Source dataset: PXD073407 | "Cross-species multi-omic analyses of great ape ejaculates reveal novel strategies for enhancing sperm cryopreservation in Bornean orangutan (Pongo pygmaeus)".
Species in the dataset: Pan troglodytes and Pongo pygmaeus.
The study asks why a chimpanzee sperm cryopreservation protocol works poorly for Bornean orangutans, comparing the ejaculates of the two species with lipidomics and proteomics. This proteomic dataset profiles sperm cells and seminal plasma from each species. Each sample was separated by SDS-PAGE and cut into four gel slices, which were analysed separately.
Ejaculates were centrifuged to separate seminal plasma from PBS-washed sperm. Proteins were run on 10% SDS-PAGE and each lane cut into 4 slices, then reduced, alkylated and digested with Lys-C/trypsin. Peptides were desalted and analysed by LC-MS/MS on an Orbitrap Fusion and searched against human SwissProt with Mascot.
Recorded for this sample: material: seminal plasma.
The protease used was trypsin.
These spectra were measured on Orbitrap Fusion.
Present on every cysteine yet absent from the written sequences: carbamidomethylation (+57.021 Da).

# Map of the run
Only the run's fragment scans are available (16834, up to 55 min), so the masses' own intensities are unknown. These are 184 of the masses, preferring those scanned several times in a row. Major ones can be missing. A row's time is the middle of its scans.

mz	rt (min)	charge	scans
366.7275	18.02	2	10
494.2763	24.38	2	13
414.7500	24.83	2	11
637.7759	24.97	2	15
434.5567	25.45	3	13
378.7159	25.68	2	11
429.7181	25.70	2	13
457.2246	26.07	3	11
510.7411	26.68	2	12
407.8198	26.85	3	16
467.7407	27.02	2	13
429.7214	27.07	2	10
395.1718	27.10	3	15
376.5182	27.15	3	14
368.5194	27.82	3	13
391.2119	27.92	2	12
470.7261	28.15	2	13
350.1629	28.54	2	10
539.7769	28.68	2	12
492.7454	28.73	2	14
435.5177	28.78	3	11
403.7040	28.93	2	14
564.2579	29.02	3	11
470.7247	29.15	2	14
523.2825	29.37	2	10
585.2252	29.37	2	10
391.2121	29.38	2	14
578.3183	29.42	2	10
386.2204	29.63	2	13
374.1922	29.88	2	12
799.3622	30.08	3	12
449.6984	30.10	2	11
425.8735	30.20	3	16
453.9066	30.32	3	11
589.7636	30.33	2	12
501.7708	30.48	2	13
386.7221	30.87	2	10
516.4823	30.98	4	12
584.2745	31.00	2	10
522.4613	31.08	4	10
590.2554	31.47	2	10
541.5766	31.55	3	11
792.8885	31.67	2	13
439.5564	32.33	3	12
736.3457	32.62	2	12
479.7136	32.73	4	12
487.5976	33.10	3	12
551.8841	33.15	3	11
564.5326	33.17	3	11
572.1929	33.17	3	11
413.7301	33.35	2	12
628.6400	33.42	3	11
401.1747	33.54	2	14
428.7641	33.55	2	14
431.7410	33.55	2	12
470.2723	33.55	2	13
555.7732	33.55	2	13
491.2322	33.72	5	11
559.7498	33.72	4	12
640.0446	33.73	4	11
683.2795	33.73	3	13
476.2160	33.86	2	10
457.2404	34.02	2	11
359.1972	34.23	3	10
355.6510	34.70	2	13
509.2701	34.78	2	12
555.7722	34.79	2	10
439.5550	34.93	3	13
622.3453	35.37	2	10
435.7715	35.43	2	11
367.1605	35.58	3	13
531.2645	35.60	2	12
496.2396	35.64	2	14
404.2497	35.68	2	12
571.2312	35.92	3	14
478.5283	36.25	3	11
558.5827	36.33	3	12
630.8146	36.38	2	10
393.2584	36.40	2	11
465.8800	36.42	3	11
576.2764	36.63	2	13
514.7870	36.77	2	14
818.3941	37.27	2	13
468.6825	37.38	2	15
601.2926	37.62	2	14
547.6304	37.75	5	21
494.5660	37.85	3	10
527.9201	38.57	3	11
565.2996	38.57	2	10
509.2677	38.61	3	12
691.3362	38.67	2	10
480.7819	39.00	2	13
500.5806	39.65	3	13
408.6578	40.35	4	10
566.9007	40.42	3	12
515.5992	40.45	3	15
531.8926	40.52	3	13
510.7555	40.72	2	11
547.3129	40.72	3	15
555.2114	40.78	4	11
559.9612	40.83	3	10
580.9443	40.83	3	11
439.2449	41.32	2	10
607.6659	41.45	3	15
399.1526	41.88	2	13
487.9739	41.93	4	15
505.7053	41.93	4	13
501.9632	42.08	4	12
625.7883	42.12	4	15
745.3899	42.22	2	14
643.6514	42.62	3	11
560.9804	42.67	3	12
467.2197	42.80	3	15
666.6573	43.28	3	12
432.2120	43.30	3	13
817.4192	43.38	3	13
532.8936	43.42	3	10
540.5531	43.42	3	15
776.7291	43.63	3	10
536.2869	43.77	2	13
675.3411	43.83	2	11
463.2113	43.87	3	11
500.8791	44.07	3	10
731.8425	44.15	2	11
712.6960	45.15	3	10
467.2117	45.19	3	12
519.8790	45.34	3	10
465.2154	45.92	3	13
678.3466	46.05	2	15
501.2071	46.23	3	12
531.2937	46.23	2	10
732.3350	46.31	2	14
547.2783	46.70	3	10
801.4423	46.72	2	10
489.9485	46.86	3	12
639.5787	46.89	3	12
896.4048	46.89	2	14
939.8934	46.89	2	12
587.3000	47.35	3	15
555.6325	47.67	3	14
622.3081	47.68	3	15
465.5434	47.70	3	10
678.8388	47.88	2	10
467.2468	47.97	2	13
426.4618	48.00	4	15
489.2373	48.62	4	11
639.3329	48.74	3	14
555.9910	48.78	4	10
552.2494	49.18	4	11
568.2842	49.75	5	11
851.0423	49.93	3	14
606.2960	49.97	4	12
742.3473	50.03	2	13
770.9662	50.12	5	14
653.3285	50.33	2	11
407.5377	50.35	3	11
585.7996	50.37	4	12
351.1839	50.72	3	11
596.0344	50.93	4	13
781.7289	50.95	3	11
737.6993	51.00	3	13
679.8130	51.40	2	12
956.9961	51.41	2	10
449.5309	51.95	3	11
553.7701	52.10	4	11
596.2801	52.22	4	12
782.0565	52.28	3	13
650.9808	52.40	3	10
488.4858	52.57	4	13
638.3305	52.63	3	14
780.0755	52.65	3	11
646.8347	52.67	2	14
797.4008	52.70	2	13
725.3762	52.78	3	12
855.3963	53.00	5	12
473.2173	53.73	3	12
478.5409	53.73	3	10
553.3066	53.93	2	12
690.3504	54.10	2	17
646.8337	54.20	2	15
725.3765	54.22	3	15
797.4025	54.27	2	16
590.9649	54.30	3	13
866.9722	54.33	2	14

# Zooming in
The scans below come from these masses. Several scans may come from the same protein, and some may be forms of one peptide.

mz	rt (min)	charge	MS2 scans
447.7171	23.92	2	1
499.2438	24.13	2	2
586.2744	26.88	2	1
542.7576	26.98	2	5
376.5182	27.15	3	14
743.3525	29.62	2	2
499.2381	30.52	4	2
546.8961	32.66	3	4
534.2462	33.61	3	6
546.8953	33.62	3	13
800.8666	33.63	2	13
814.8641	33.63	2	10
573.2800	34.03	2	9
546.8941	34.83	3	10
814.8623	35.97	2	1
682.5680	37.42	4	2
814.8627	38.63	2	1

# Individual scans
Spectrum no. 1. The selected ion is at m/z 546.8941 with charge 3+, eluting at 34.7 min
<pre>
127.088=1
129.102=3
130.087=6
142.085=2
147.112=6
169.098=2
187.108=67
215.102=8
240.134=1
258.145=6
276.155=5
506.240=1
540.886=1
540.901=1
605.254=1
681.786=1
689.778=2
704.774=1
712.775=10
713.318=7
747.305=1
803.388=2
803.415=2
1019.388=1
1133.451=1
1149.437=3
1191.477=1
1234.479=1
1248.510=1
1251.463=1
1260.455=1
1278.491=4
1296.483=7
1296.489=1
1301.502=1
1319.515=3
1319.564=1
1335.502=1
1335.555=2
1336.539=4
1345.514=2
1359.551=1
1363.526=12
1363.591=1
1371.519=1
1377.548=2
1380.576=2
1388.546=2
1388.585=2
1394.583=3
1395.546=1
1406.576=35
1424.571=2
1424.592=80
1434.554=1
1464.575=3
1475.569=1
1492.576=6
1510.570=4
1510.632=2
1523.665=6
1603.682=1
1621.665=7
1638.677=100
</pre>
Leading candidate: unassigned

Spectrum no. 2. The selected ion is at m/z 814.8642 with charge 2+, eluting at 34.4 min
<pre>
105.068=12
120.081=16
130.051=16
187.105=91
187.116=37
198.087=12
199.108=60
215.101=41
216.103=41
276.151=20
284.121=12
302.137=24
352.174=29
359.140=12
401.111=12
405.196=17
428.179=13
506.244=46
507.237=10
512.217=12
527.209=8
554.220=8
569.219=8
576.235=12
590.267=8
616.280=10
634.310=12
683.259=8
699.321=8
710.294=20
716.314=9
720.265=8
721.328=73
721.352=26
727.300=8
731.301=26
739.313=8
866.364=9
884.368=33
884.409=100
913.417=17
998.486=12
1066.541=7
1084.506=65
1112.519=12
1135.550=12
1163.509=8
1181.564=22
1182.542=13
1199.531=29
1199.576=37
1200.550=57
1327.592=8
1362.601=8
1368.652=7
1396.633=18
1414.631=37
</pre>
Leading candidate: DVSQS(fo)SIYSQTEEK
Probability correct: 85%
Matched peaks:
  276.151 y2 +EK
  405.196 y3 +E
  506.244 y4 +T
  634.310 y5 +Q
  721.328 y6 +S
  884.409 y7 +Y
  1084.506 y9 +SI
  1199.531 y10 +S(fo)
  1327.592 y11 +Q
  1414.631 y12 +S
  215.101 b2 +DV
  302.137 b3 +S
  616.280 y5-H2O
  1396.633 y12-H2O
  284.121 b3-H2O
  527.209 b5-H2O
  187.105 a2

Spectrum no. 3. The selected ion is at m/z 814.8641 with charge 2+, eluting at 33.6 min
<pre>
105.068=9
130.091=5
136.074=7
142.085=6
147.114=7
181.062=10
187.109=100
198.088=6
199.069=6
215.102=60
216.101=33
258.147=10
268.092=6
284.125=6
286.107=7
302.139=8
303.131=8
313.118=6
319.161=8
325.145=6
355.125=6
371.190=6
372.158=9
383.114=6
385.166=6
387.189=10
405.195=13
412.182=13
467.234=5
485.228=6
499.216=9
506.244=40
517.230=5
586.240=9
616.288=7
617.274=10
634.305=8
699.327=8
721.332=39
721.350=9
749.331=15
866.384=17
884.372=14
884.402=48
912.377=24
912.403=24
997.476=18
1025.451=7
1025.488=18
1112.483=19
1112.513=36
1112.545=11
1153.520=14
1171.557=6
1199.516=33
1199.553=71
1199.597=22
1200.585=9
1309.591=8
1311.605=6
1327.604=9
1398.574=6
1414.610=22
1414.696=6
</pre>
Same precursor as scan 2. A modification may sit on another residue here, which would move the fragments between the two sites. Shared peaks include scan 2's b2, b3, y3, y4, y5, y10, y11 and y12.
Leading candidate: DVSQSSIYS(fo)QTEEK
Probability correct: 60%
Alternatives: DVSQSS(fo)IYSQTEEK, 25%
The peaks do not settle the modification site.
Matched peaks for the leading candidate:
  147.114 y1 +K
  405.195 y3 +EE
  506.244 y4 +T
  634.305 y5 +Q
  749.331 y6 +S(fo)
  912.403 y7 +Y
  1025.488 y8 +I
  1112.513 y9 +S
  1199.553 y10 +S
  1327.604 y11 +Q
  1414.610 y12 +S
  215.102 b2 +DV
  302.139 b3 +S
  517.230 b5 +QS
  258.147 y2-H2O
  387.189 y3-H2O
  616.288 y5-H2O
  617.274 y5-NH3
  1309.591 y11-H2O
  284.125 b3-H2O
  412.182 b4-H2O
  499.216 b5-H2O
  586.240 b6-H2O
  699.327 b7-H2O
  187.109 a2
  303.131 SQS internal
  136.074 immonium Y

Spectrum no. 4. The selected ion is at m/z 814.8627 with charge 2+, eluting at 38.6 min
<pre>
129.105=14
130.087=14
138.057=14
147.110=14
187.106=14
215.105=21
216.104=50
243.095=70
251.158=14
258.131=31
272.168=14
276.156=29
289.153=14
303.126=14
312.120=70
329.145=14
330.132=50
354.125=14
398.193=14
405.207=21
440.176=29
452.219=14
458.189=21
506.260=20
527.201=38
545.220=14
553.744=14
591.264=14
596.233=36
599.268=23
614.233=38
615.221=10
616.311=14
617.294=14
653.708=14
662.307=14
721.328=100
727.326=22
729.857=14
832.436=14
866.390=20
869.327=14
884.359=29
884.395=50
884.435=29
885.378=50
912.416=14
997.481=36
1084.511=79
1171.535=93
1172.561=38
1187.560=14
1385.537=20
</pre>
Same precursor as scan 2, but 4 min later. A modification may sit on another residue here, which would move the fragments between the two sites. Recurring here: scan 2's y2, y6, y7 and y9.
Leading candidate: (fo)-DVSQSSIYSQTEEK
Probability correct: 85%
Matched peaks:
  147.110 y1 +K
  276.156 y2 +E
  721.328 y6
  884.395 y7 +Y
  997.481 y8 +I
  1084.511 y9 +S
  1171.535 y10 +S
  243.095 b2 +(fo)-DV
  330.132 b3 +S
  458.189 b4 +Q
  545.220 b5 +S
  130.087 y1-NH3
  866.390 y7-H2O
  312.120 b3-H2O
  440.176 b4-H2O
  527.201 b5-H2O
  614.233 b6-H2O
  615.221 b6-NH3
  727.326 b7-H2O
  215.105 a2
  187.106 VS internal

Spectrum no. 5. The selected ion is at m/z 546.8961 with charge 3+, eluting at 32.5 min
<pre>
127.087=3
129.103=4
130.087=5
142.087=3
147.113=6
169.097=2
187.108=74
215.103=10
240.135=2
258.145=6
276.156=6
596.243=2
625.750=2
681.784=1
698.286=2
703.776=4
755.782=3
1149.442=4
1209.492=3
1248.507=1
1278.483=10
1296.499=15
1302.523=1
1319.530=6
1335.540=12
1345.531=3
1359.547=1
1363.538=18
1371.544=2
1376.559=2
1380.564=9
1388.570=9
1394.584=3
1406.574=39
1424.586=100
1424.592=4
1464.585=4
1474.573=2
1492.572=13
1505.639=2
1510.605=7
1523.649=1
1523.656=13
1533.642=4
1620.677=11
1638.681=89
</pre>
Leading candidate: DVSQSSIYSQTEEK with a potassium ion in place of a proton (+37.956 Da); the site is not settled
Probability correct: 35%
Matched peaks:
  147.113 y1 +K
  276.156 y2 +E
  1209.492 y10
  1424.592 y12 +SQ
  1523.656 y13 +V
  215.103 b2 +DV
  1363.538 b12
  1492.572 b13 +E
  129.103 y1-H2O
  130.087 y1-NH3
  258.145 y2-H2O
  596.243 y10-H2O++
  1319.530 y11-H2O
  1406.574 y12-H2O
  1505.639 y13-H2O
  1345.531 b12-H2O
  1474.573 b13-H2O
  187.108 a2
  1335.540 a12
  1464.585 a13
  1638.681 precursor

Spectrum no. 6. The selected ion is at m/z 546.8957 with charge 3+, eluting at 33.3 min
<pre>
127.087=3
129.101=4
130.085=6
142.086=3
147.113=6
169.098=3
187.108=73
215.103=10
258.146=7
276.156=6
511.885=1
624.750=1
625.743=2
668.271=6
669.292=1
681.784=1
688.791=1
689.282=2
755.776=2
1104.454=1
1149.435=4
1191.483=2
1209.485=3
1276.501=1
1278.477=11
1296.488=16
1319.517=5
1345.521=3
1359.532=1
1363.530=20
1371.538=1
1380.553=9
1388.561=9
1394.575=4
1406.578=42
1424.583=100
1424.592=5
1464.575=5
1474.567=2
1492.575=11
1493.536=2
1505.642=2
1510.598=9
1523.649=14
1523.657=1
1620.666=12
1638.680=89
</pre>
Leading candidate: DVSQSSIYSQTEEK with a potassium ion in place of a proton (+37.956 Da) (unlocalised)
Probability correct: 40%
Matched peaks:
  147.113 y1 +K
  276.156 y2 +E
  1209.485 y10
  669.292 y11++ +Q
  1424.592 y12 +S
  1523.657 y13 +V
  215.103 b2 +DV
  1363.530 b12
  1492.575 b13 +E
  129.101 y1-H2O
  130.085 y1-NH3
  258.146 y2-H2O
  1104.454 y9-H2O
  1191.483 y10-H2O
  1406.578 y12-H2O
  1505.642 y13-H2O
  1345.521 b12-H2O
  1474.567 b13-H2O
  187.108 a2
  1638.680 precursor

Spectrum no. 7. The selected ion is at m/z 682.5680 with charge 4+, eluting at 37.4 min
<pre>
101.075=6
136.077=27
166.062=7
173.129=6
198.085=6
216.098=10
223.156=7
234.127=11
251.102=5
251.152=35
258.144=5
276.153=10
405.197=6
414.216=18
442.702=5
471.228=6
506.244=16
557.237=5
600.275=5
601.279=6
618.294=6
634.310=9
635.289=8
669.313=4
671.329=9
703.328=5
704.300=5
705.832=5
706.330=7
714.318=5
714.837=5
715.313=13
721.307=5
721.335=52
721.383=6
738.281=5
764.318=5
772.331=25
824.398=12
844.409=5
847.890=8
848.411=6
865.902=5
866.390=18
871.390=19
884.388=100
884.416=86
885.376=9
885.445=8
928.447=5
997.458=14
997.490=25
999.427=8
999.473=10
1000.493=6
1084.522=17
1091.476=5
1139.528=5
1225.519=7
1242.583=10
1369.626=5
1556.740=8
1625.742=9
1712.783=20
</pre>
Relative to scan 2, this peptide measures about 1098.53 Da heavier. Shared peaks include that scan's y2, y3, y4, y5, y6, y7 and y9.
Leading candidate: LHYGEN(deam)GVQKDVSQSSIYSQTEEK
Probability correct: 95%
Matched peaks:
  276.153 y2 +EK
  405.197 y3 +E
  506.244 y4 +T
  634.310 y5 +Q
  721.335 y6 +S
  884.388 y7 +Y
  442.702 y7++
  997.490 y8 +I
  1084.522 y9 +S
  251.152 b2 +LH
  414.216 b3 +Y
  471.228 b4 +G
  600.275 b5 +E
  715.313 b6 +N(deam)
  772.331 b7 +G
  871.390 b8 +V
  1242.583 b11 +QKD
  671.329 b12++ +V
  714.837 b13++ +S
  1556.740 b14 +Q
  865.902 b16++ +SS
  258.144 y2-H2O
  703.328 y6-H2O
  704.300 y6-NH3
  866.390 y7-H2O
  1369.626 y12-NH3
  705.832 b13-H2O++
  706.330 b13-NH3++
  1625.742 b15-H2O
  1712.783 b16-H2O
  223.156 a2
  198.085 SQ-H2O internal
  216.098 SQ internal
  251.102 YS internal
  136.077 immonium Y

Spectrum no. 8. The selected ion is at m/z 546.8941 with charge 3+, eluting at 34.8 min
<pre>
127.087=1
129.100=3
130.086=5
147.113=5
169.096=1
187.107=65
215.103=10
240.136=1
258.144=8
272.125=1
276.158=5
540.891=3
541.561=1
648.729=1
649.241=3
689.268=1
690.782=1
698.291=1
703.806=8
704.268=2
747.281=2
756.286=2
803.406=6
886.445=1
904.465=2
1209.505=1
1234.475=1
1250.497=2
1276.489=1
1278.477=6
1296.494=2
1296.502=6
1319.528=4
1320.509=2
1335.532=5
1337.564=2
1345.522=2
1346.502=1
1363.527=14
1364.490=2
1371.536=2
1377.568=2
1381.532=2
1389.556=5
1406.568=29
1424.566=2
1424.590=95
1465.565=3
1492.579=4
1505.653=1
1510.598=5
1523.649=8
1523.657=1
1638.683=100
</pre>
Leading candidate: DVSQSSIYSQTEEK, carrying a calcium ion in place of two protons (+37.947 Da) at an undetermined site
Probability correct: 40%
Matched peaks:
  147.113 y1 +K
  276.158 y2 +E
  1209.505 y10
  1337.564 y11 +Q
  1424.590 y12 +S
  1523.657 y13 +V
  215.103 b2 +DV
  1363.527 b12
  1492.579 b13 +E
  130.086 y1-NH3
  258.144 y2-H2O
  1406.568 y12-H2O
  1505.653 y13-H2O
  1345.522 b12-H2O
  1346.502 b12-NH3
  187.107 a2
  540.891 precursor-H2O+++
  1638.683 precursor

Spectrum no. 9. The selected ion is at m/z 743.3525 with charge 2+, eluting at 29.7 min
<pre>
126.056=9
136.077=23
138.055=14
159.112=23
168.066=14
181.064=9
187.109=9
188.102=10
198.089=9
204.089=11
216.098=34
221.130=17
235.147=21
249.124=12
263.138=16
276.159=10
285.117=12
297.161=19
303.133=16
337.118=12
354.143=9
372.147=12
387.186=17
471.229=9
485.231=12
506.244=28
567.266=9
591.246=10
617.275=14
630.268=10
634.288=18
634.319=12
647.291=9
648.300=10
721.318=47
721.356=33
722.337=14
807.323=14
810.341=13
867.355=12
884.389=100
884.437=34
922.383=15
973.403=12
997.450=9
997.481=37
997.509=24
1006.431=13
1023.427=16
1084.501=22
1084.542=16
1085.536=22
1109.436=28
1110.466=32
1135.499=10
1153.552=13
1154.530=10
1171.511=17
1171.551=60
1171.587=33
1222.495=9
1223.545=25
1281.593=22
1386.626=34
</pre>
Compared with scan 4, this peptide measures about 143.02 Da lighter. Recurring here: that scan's y2, y7, y8, y9 and y10. Shifted by that mass: scan 4's b3 to 187.109 (b2 here).
Leading candidate: VSQSSIYSQTEEK
Probability correct: 99%
Matched peaks:
  276.159 y2 +EK
  506.244 y4 +TE
  884.389 y7 +YSQ
  997.481 y8 +I
  1084.501 y9 +S
  1171.551 y10 +S
  1386.626 y12 +SQ
  187.109 b2 +VS
  387.186 y3-H2O
  617.275 y5-NH3
  1153.552 y10-H2O
  1154.530 y10-NH3
  1281.593 y11-H2O
  297.161 b3-H2O
  471.229 b5-H2O
  159.112 a2
  136.077 immonium Y

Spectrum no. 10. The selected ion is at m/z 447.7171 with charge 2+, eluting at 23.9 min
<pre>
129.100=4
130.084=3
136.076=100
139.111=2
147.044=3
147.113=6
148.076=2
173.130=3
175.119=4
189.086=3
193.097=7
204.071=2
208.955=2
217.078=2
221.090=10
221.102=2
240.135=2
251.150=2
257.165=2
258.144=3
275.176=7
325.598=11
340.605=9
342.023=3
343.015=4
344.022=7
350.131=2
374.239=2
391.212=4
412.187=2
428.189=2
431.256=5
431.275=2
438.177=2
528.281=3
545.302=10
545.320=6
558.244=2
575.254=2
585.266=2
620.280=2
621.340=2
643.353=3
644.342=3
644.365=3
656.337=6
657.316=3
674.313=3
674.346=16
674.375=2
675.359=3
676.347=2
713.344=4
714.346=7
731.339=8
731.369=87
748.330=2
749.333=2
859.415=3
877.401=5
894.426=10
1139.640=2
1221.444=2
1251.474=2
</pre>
Leading candidate: YGENGVQK
Probability correct: 99%
Matched peaks:
  147.113 y1 +K
  275.176 y2 +Q
  374.239 y3 +V
  431.256 y4 +G
  545.302 y5 +N
  674.346 y6 +E
  731.369 y7 +G
  221.090 b2 +YG
  350.131 b3 +E
  620.280 b6 +NGV
  748.330 b7 +Q
  130.084 y1-NH3
  258.144 y2-NH3
  528.281 y5-NH3
  656.337 y6-H2O
  657.316 y6-NH3
  713.344 y7-H2O
  714.346 y7-NH3
  193.097 a2
  894.426 precursor
  136.076 immonium Y

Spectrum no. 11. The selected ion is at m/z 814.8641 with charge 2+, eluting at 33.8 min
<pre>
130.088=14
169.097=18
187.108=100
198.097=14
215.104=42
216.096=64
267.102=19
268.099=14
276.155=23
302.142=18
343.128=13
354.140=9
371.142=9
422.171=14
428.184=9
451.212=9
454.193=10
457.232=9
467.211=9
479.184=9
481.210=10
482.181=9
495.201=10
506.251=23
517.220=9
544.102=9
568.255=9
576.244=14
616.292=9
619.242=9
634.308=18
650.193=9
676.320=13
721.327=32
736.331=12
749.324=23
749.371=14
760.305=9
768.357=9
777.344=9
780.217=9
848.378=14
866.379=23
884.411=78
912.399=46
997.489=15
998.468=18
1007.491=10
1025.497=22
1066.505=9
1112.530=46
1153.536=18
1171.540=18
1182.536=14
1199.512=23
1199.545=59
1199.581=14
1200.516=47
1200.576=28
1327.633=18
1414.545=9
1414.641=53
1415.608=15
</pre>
The same precursor as scan 2. A modification may sit on another residue here, which would move the fragments between the two sites. Shared peaks include scan 2's b3, y2, y4, y5, y6, y7, y10 and y12.
Leading candidate: DVSQSS(fo)IYSQTEEK
Probability correct: 55%
Alternatives: DVSQSSIYS(fo)QTEEK, 30%
The peaks do not settle the modification site.
Matched peaks for the leading candidate:
  276.155 y2 +EK
  506.251 y4 +TE
  634.308 y5 +Q
  721.327 y6 +S
  884.411 y7 +Y
  997.489 y8 +I
  1112.530 y9 +S(fo)
  1199.545 y10 +S
  1327.633 y11 +Q
  1414.641 y12 +S
  215.104 b2 +DV
  302.142 b3 +S
  517.220 b5 +QS
  130.088 y1-NH3
  616.292 y5-H2O
  866.379 y7-H2O
  1182.536 y10-NH3
  187.108 a2

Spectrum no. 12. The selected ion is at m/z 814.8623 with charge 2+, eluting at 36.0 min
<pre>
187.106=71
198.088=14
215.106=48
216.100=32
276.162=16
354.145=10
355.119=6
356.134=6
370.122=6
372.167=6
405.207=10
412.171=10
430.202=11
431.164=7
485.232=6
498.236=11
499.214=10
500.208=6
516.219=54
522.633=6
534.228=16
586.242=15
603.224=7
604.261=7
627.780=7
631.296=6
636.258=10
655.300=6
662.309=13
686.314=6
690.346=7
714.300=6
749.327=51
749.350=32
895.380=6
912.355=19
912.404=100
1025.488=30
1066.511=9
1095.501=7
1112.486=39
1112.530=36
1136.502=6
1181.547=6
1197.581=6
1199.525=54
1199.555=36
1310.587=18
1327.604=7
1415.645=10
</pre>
Same precursor as scan 2, but 2 min later. A modification may sit on another residue here, which would move the fragments between the two sites. Shared peaks include scan 2's b2, y3, y10 and y11.
Leading candidate: DVSQSSIYSQT(fo)EEK
Probability correct: 75%
Alternatives: DVSQSSIYS(fo)QTEEK, 10%
The peaks do not settle the modification site.
Matched peaks for the leading candidate:
  276.162 y2 +EK
  405.207 y3 +E
  662.309 y5 +QT(fo)
  749.327 y6 +S
  912.404 y7 +Y
  1025.488 y8 +I
  1112.530 y9 +S
  1199.555 y10 +S
  1327.604 y11 +Q
  215.106 b2 +DV
  430.202 b4 +SQ
  604.261 b6 +SS
  1095.501 b10
  895.380 y7-NH3
  1181.547 y10-H2O
  1310.587 y11-NH3
  655.300 y11-H2O++
  499.214 b5-H2O
  500.208 b5-NH3
  586.242 b6-H2O
  187.106 a2
  198.088 SQ-H2O internal
  216.100 SQ internal

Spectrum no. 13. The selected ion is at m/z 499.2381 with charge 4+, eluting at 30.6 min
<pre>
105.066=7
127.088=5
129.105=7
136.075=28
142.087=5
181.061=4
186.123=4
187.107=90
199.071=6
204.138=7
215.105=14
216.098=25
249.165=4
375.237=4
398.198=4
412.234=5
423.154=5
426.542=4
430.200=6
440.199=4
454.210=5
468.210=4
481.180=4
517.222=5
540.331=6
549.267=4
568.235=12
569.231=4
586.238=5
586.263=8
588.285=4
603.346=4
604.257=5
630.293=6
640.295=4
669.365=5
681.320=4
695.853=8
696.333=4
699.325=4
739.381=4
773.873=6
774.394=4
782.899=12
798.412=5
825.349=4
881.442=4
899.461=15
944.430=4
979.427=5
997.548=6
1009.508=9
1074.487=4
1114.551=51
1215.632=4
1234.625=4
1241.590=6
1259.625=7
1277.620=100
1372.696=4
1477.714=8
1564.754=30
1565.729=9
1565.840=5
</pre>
Leading candidate: DVSQSSIYSQTEEKAHGK
Probability correct: 99%
Matched peaks:
  204.138 y2 +GK
  412.234 y4 +AH
  540.331 y5 +K
  669.365 y6 +E
  798.412 y7 +E
  899.461 y8 +T
  1114.551 y10 +SQ
  1277.620 y11 +Y
  426.542 y11+++
  695.853 y12++ +I
  1477.714 y13 +S
  739.381 y13++
  1564.754 y14 +S
  782.899 y14++
  215.105 b2 +DV
  430.200 b4 +SQ
  517.222 b5 +S
  604.257 b6 +S
  186.123 y2-H2O
  881.442 y8-H2O
  1009.508 y9-H2O
  549.267 y10-NH3++
  1259.625 y11-H2O
  630.293 y11-H2O++
  1372.696 y12-H2O
  773.873 y14-H2O++
  586.238 b6-H2O
  699.325 b7-H2O
  187.107 a2
  216.098 SQ internal
  136.075 immonium Y

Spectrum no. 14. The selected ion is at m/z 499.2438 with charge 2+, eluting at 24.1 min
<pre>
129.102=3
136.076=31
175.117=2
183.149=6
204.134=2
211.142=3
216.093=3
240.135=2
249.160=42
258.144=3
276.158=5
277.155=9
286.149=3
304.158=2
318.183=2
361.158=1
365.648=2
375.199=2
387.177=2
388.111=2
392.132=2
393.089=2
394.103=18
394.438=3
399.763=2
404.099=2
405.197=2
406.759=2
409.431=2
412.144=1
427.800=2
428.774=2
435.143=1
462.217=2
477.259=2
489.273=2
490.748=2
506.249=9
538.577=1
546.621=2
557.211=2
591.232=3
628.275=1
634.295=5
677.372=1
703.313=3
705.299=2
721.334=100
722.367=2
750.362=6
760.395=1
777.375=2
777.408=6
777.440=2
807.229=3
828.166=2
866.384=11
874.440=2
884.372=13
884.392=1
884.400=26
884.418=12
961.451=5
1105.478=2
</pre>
Relative to scan 9, the neutral mass is about 488.22 Da lighter. Recurring here: scan 9's y2, y4 and y7.
Leading candidate: IYSQTEEK
Probability correct: 99%
Matched peaks:
  276.158 y2 +EK
  405.197 y3 +E
  506.249 y4 +T
  634.295 y5 +Q
  721.334 y6 +S
  884.400 y7 +Y
  277.155 b2 +IY
  129.102 y1-H2O
  258.144 y2-H2O
  703.313 y6-H2O
  866.384 y7-H2O
  705.299 b6-NH3
  249.160 a2
  136.076 immonium Y

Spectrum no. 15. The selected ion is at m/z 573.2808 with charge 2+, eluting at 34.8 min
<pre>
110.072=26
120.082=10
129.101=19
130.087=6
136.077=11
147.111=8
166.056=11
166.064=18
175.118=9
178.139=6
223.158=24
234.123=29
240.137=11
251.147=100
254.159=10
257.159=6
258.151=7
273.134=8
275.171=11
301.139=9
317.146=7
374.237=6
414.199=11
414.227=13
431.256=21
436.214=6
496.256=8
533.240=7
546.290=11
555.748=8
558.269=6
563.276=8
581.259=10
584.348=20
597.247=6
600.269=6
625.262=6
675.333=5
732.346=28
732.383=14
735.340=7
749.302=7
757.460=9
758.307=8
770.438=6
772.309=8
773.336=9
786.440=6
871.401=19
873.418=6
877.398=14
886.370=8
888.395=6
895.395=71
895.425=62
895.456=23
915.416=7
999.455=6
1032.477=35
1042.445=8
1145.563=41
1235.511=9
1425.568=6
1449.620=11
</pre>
Relative to scan 7, the neutral mass is about 1581.70 Da lighter. Shared peaks include that scan's b2, b5 and b8.
Leading candidate: LHYGEN(deam)GVQK
Probability correct: 98%
Matched peaks:
  147.111 y1 +K
  275.171 y2 +Q
  374.237 y3 +V
  431.256 y4 +G
  546.290 y5 +N(deam)
  675.333 y6 +E
  732.346 y7 +G
  895.425 y8 +Y
  1032.477 y9 +H
  251.147 b2 +LH
  600.269 b5 +YGE
  871.401 b8 +N(deam)GV
  999.455 b9 +Q
  129.101 y1-H2O
  130.087 y1-NH3
  257.159 y2-H2O
  414.227 y4-NH3
  877.398 y8-H2O
  223.158 a2
  1145.563 precursor
  110.072 immonium H
  136.077 immonium Y

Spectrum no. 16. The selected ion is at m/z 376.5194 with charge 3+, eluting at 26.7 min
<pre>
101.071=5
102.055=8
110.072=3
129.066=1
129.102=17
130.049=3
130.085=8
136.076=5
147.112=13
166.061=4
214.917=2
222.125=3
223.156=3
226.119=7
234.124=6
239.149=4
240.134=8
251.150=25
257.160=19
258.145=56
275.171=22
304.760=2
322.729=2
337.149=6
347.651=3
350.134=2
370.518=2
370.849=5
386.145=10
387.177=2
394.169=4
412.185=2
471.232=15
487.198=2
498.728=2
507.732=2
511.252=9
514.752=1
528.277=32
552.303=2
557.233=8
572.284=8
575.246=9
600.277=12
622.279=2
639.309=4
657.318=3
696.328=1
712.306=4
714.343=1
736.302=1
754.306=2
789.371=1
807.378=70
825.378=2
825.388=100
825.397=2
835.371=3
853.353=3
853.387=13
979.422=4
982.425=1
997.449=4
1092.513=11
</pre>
Relative to scan 15, the neutral mass is about 18.01 Da lighter. Recurring here: that scan's b2, b5, y1 and y2. Moved by the same mass: scan 15's b8 to 853.387, y5 to 528.277, y6 to 657.318, y7 to 714.343.
Leading candidate: LHYGEN(-nh3)GVQK
Probability correct: 70%
Matched peaks:
  147.112 y1 +K
  275.171 y2 +Q
  528.277 y5 +N(-nh3)GV
  657.318 y6 +E
  714.343 y7 +G
  507.732 y9++ +HY
  251.150 b2 +LH
  471.232 b4 +YG
  600.277 b5 +E
  754.306 b7 +N(-nh3)G
  853.387 b8 +V
  129.102 y1-H2O
  130.085 y1-NH3
  257.160 y2-H2O
  258.145 y2-NH3
  511.252 y5-NH3
  639.309 y6-H2O
  696.328 y7-H2O
  498.728 y9-H2O++
  736.302 b7-H2O
  835.371 b8-H2O
  223.156 a2
  572.284 a5
  825.388 a8
  370.518 precursor-H2O+++
  370.849 precursor-NH3+++
  350.134 YGE internal
  101.071 immonium Q
  102.055 immonium E
  110.072 immonium H
  136.076 immonium Y

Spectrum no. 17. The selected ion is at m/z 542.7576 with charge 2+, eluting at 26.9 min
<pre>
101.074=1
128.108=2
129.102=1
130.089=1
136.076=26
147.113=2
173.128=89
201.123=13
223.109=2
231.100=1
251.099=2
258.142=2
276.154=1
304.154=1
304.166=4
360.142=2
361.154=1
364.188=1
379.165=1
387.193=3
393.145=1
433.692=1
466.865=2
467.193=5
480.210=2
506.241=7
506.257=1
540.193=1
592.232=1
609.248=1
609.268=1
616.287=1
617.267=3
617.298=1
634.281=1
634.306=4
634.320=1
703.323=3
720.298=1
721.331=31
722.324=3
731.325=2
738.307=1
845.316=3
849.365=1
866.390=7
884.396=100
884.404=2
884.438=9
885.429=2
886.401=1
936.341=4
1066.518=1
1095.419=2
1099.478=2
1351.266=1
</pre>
Compared with scan 14, the neutral mass is about 87.03 Da heavier. Recurring here: that scan's y2, y4, y5, y6 and y7. Shifted by that mass: scan 14's b2 to 364.188 (b3 here).
Leading candidate: SIYSQTEEK
Probability correct: 99%
Matched peaks:
  147.113 y1 +K
  276.154 y2 +E
  506.241 y4 +TE
  634.306 y5 +Q
  721.331 y6 +S
  884.396 y7 +Y
  201.123 b2 +SI
  364.188 b3 +Y
  129.102 y1-H2O
  258.142 y2-H2O
  387.193 y3-H2O
  616.287 y5-H2O
  617.267 y5-NH3
  703.323 y6-H2O
  866.390 y7-H2O
  433.692 y7-H2O++
  173.128 a2
  480.210 YSQT internal
  136.076 immonium Y

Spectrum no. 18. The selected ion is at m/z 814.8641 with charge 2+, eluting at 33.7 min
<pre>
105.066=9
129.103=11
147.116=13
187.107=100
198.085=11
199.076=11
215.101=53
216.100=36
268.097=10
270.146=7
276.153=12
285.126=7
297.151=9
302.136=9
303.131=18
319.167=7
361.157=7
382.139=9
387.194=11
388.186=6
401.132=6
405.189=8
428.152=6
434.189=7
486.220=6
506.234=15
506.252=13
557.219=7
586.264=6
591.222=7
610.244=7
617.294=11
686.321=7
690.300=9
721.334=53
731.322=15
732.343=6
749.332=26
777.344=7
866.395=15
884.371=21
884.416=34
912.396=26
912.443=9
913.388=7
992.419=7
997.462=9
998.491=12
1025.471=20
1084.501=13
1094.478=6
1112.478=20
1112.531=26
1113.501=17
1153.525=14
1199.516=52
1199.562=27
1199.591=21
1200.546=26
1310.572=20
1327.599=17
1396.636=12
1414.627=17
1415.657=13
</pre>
Same precursor as scan 2. A modification may sit on another residue here, which would move the fragments between the two sites. Recurring here: scan 2's b2, b3, y2, y4, y11 and y12.
Leading candidate: DVSQSSIYS(fo)QTEEK
Probability correct: 80%
Matched peaks:
  147.116 y1 +K
  276.153 y2 +E
  506.252 y4 +TE
  749.332 y6 +S(fo)Q
  912.396 y7 +Y
  1025.471 y8 +I
  1112.531 y9 +S
  1199.562 y10 +S
  1327.599 y11 +Q
  1414.627 y12 +S
  215.101 b2 +DV
  302.136 b3 +S
  129.103 y1-H2O
  387.194 y3-H2O
  731.322 y6-H2O
  1310.572 y11-NH3
  1396.636 y12-H2O
  187.107 a2
  216.100 SQ internal
  303.131 SQS internal

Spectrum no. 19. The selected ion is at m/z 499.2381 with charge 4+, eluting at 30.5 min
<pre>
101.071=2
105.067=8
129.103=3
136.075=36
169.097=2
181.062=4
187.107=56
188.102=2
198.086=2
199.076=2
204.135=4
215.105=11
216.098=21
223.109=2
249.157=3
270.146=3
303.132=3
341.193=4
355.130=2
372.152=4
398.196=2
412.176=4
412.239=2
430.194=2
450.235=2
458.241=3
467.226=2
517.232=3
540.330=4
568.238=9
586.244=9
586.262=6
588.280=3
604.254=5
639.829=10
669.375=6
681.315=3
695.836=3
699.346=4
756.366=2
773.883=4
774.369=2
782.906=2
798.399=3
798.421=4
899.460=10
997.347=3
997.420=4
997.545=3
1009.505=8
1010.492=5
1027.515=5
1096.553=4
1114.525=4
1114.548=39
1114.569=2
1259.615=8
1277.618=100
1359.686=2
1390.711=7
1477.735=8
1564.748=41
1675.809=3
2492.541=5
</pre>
Same precursor as scan 13 and at about the same time. Shared peaks include scan 13's y5, y6, y7, y8, y10, y11, y13 and y14.
Leading candidate: DVSQSSIYSQTEEKAHGK
Probability correct: 99%
Matched peaks:
  204.135 y2 +GK
  341.193 y3 +H
  540.330 y5 +KA
  669.375 y6 +E
  798.421 y7 +E
  899.460 y8 +T
  450.235 y8++
  1027.515 y9 +Q
  1114.548 y10 +S
  1277.618 y11 +Y
  1390.711 y12 +I
  1477.735 y13 +S
  1564.748 y14 +S
  215.105 b2 +DV
  430.194 b4 +SQ
  517.232 b5 +S
  604.254 b6 +S
  129.103 y1-H2O
  1009.505 y9-H2O
  1010.492 y9-NH3
  1096.553 y10-H2O
  1259.615 y11-H2O
  773.883 y14-H2O++
  774.369 y14-NH3++
  1675.809 y15-NH3
  412.176 b4-H2O
  586.244 b6-H2O
  187.107 a2
  188.102 SQ-CO internal
  198.086 SQ-H2O internal
  216.098 SQ internal
  303.132 SQS internal
  101.071 immonium Q
  136.075 immonium Y

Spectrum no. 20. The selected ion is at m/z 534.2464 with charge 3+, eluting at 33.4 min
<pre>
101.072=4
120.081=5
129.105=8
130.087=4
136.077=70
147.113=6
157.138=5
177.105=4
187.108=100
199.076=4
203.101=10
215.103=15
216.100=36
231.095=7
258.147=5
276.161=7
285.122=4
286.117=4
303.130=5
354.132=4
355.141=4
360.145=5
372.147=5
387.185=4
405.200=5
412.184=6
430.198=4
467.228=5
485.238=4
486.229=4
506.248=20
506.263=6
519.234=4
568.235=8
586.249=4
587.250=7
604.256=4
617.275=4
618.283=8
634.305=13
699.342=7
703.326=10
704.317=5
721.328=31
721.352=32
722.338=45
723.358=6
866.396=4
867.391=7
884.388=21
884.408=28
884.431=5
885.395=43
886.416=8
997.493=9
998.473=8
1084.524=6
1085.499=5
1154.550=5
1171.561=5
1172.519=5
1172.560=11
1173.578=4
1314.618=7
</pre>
Relative to scan 4, the neutral mass is about 27.99 Da lighter. Shared peaks include scan 4's y1, y6, y7, y8, y9 and y10. Shifted by that mass: that scan's b2 to 215.103, b4 to 430.198.
Leading candidate: DVSQSSIYSQTEEK
Probability correct: 99%
Matched peaks:
  147.113 y1 +K
  405.200 y3 +EE
  203.101 y3++
  506.248 y4 +T
  634.305 y5 +Q
  721.328 y6 +S
  884.408 y7 +Y
  997.493 y8 +I
  1084.524 y9 +S
  1171.561 y10 +S
  215.103 b2 +DV
  430.198 b4 +SQ
  604.256 b6 +SS
  130.087 y1-NH3
  258.147 y2-H2O
  387.185 y3-H2O
  617.275 y5-NH3
  703.326 y6-H2O
  704.317 y6-NH3
  866.396 y7-H2O
  412.184 b4-H2O
  586.249 b6-H2O
  699.342 b7-H2O
  187.108 a2
  216.100 SQ internal
  285.122 SQS-H2O internal
  303.130 SQS internal
  360.145 TEE internal
  101.072 immonium Q
  136.077 immonium Y

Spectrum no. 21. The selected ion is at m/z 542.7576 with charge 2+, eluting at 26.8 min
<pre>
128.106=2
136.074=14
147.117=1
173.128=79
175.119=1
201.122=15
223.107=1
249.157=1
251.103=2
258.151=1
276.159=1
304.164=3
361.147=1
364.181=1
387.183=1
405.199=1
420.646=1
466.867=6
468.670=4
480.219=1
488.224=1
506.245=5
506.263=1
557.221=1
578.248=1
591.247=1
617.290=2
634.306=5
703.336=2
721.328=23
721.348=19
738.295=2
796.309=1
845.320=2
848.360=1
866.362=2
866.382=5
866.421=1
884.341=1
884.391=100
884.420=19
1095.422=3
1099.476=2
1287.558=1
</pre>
The same precursor as scan 17 and at about the same time. The peaks in common include scan 17's b2, b3, y2, y4, y5, y6 and y7.
Leading candidate: SIYSQTEEK
Probability correct: 99%
Matched peaks:
  276.159 y2 +EK
  405.199 y3 +E
  506.245 y4 +T
  634.306 y5 +Q
  721.328 y6 +S
  884.391 y7 +Y
  201.122 b2 +SI
  364.181 b3 +Y
  387.183 y3-H2O
  617.290 y5-NH3
  703.336 y6-H2O
  866.382 y7-H2O
  173.128 a2
  223.107 YS-CO internal
  251.103 YS internal
  136.074 immonium Y

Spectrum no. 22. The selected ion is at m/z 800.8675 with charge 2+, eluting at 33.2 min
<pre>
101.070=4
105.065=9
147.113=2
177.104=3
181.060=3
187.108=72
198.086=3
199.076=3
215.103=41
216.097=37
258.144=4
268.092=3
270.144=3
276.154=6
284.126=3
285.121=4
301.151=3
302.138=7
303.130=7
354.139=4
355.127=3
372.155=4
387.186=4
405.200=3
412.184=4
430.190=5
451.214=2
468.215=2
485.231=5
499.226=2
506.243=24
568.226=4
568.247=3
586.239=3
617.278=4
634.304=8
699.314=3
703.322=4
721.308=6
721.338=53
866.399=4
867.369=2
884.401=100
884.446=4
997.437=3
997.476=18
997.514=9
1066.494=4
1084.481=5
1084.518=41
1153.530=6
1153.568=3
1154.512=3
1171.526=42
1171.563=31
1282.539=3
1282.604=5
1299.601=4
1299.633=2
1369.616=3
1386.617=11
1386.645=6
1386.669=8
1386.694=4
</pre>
The same neutral mass as scan 20, at another charge and at about the same time. Recurring here: that scan's y3, y4, y5, y6, y7, y8, y9 and y10.
Leading candidate: DVSQSSIYSQTEEK
Probability correct: 99%
Matched peaks:
  147.113 y1 +K
  276.154 y2 +E
  405.200 y3 +E
  506.243 y4 +T
  634.304 y5 +Q
  721.338 y6 +S
  884.401 y7 +Y
  997.476 y8 +I
  1084.518 y9 +S
  1171.563 y10 +S
  1299.601 y11 +Q
  1386.645 y12 +S
  215.103 b2 +DV
  302.138 b3 +S
  430.190 b4 +Q
  258.144 y2-H2O
  387.186 y3-H2O
  617.278 y5-NH3
  703.322 y6-H2O
  866.399 y7-H2O
  867.369 y7-NH3
  1066.494 y9-H2O
  1153.530 y10-H2O
  1154.512 y10-NH3
  1282.604 y11-NH3
  1369.616 y12-NH3
  284.126 b3-H2O
  412.184 b4-H2O
  586.239 b6-H2O
  187.108 a2
  198.086 SQ-H2O internal
  216.097 SQ internal
  285.121 SQS-H2O internal
  303.130 SQS internal
  101.070 immonium Q

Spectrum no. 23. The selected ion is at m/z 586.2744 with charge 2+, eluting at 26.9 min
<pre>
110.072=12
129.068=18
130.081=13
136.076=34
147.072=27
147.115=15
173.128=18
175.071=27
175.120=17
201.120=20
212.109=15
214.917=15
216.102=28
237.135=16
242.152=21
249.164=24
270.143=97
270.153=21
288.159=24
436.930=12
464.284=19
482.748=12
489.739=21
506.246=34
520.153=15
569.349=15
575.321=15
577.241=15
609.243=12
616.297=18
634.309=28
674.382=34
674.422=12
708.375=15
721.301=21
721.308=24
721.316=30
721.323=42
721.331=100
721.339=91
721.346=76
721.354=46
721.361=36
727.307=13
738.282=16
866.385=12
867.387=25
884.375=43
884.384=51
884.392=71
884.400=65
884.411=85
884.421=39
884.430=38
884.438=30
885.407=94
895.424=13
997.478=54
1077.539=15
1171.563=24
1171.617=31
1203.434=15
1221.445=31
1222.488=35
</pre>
Relative to scan 17, this peptide measures about 87.03 Da heavier. Recurring here: that scan's y1, y4, y5, y6 and y7. Moved by the same mass: that scan's b2 to 288.159 (b3 here).
Leading candidate: SSIYSQTEEK
Probability correct: 99%
Matched peaks:
  147.115 y1 +K
  506.246 y4 +TEE
  634.309 y5 +Q
  721.339 y6 +S
  884.400 y7 +Y
  997.478 y8 +I
  175.071 b2 +SS
  288.159 b3 +I
  616.297 y5-H2O
  866.385 y7-H2O
  867.387 y7-NH3
  270.143 b3-H2O
  136.076 immonium Y

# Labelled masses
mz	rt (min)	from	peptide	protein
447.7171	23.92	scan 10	YGENGVQK	SEMG1
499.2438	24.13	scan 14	IYSQTEEK	SEMG1
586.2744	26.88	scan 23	SSIYSQTEEK	SEMG1
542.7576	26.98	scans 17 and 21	SIYSQTEEK	SEMG1
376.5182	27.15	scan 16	LHYGEN(-nh3)GVQK (uncertain)	SEMG1, if the peptide is right
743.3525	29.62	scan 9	VSQSSIYSQTEEK	SEMG1
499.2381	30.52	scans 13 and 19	DVSQSSIYSQTEEKAHGK	SEMG1
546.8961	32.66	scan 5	DVSQSSIYSQTEEK and a potassium ion in place of a proton (+37.956 Da), position not fixed by the fragments (only a guess)	SEMG1, if the peptide is right
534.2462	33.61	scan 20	DVSQSSIYSQTEEK	SEMG1
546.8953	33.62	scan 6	DVSQSSIYSQTEEK, carrying a potassium ion in place of a proton (+37.956 Da) at an undetermined site (only a guess)	SEMG1, if the peptide is right
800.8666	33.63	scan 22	DVSQSSIYSQTEEK	SEMG1
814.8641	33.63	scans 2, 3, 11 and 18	DVSQS(fo)SIYSQTEEK	SEMG1
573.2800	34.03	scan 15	LHYGEN(deam)GVQK	SEMG1
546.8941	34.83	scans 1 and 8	DVSQSSIYSQTEEK, carrying a calcium ion in place of two protons (+37.947 Da) at an undetermined site (only a guess)	SEMG1, if the peptide is right
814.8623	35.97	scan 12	DVSQSSIYSQT(fo)EEK (site uncertain)	SEMG1
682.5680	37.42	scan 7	LHYGEN(deam)GVQKDVSQSSIYSQTEEK	SEMG1
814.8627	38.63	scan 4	(fo)-DVSQSSIYSQTEEK	SEMG1

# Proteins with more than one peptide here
- Scans 2, 3, 4, 7, 9, 10, 11, 12, 13, 14, 15, 17, 19, 20, 21, 22 and 23: 9 peptides of Semenogelin I isoform a preproprotein (SEMG1, A4K2P2). These scans cover residues 298-325 of its 702 residues. Scans 5, 6, 8, 16 and 18 may belong here too.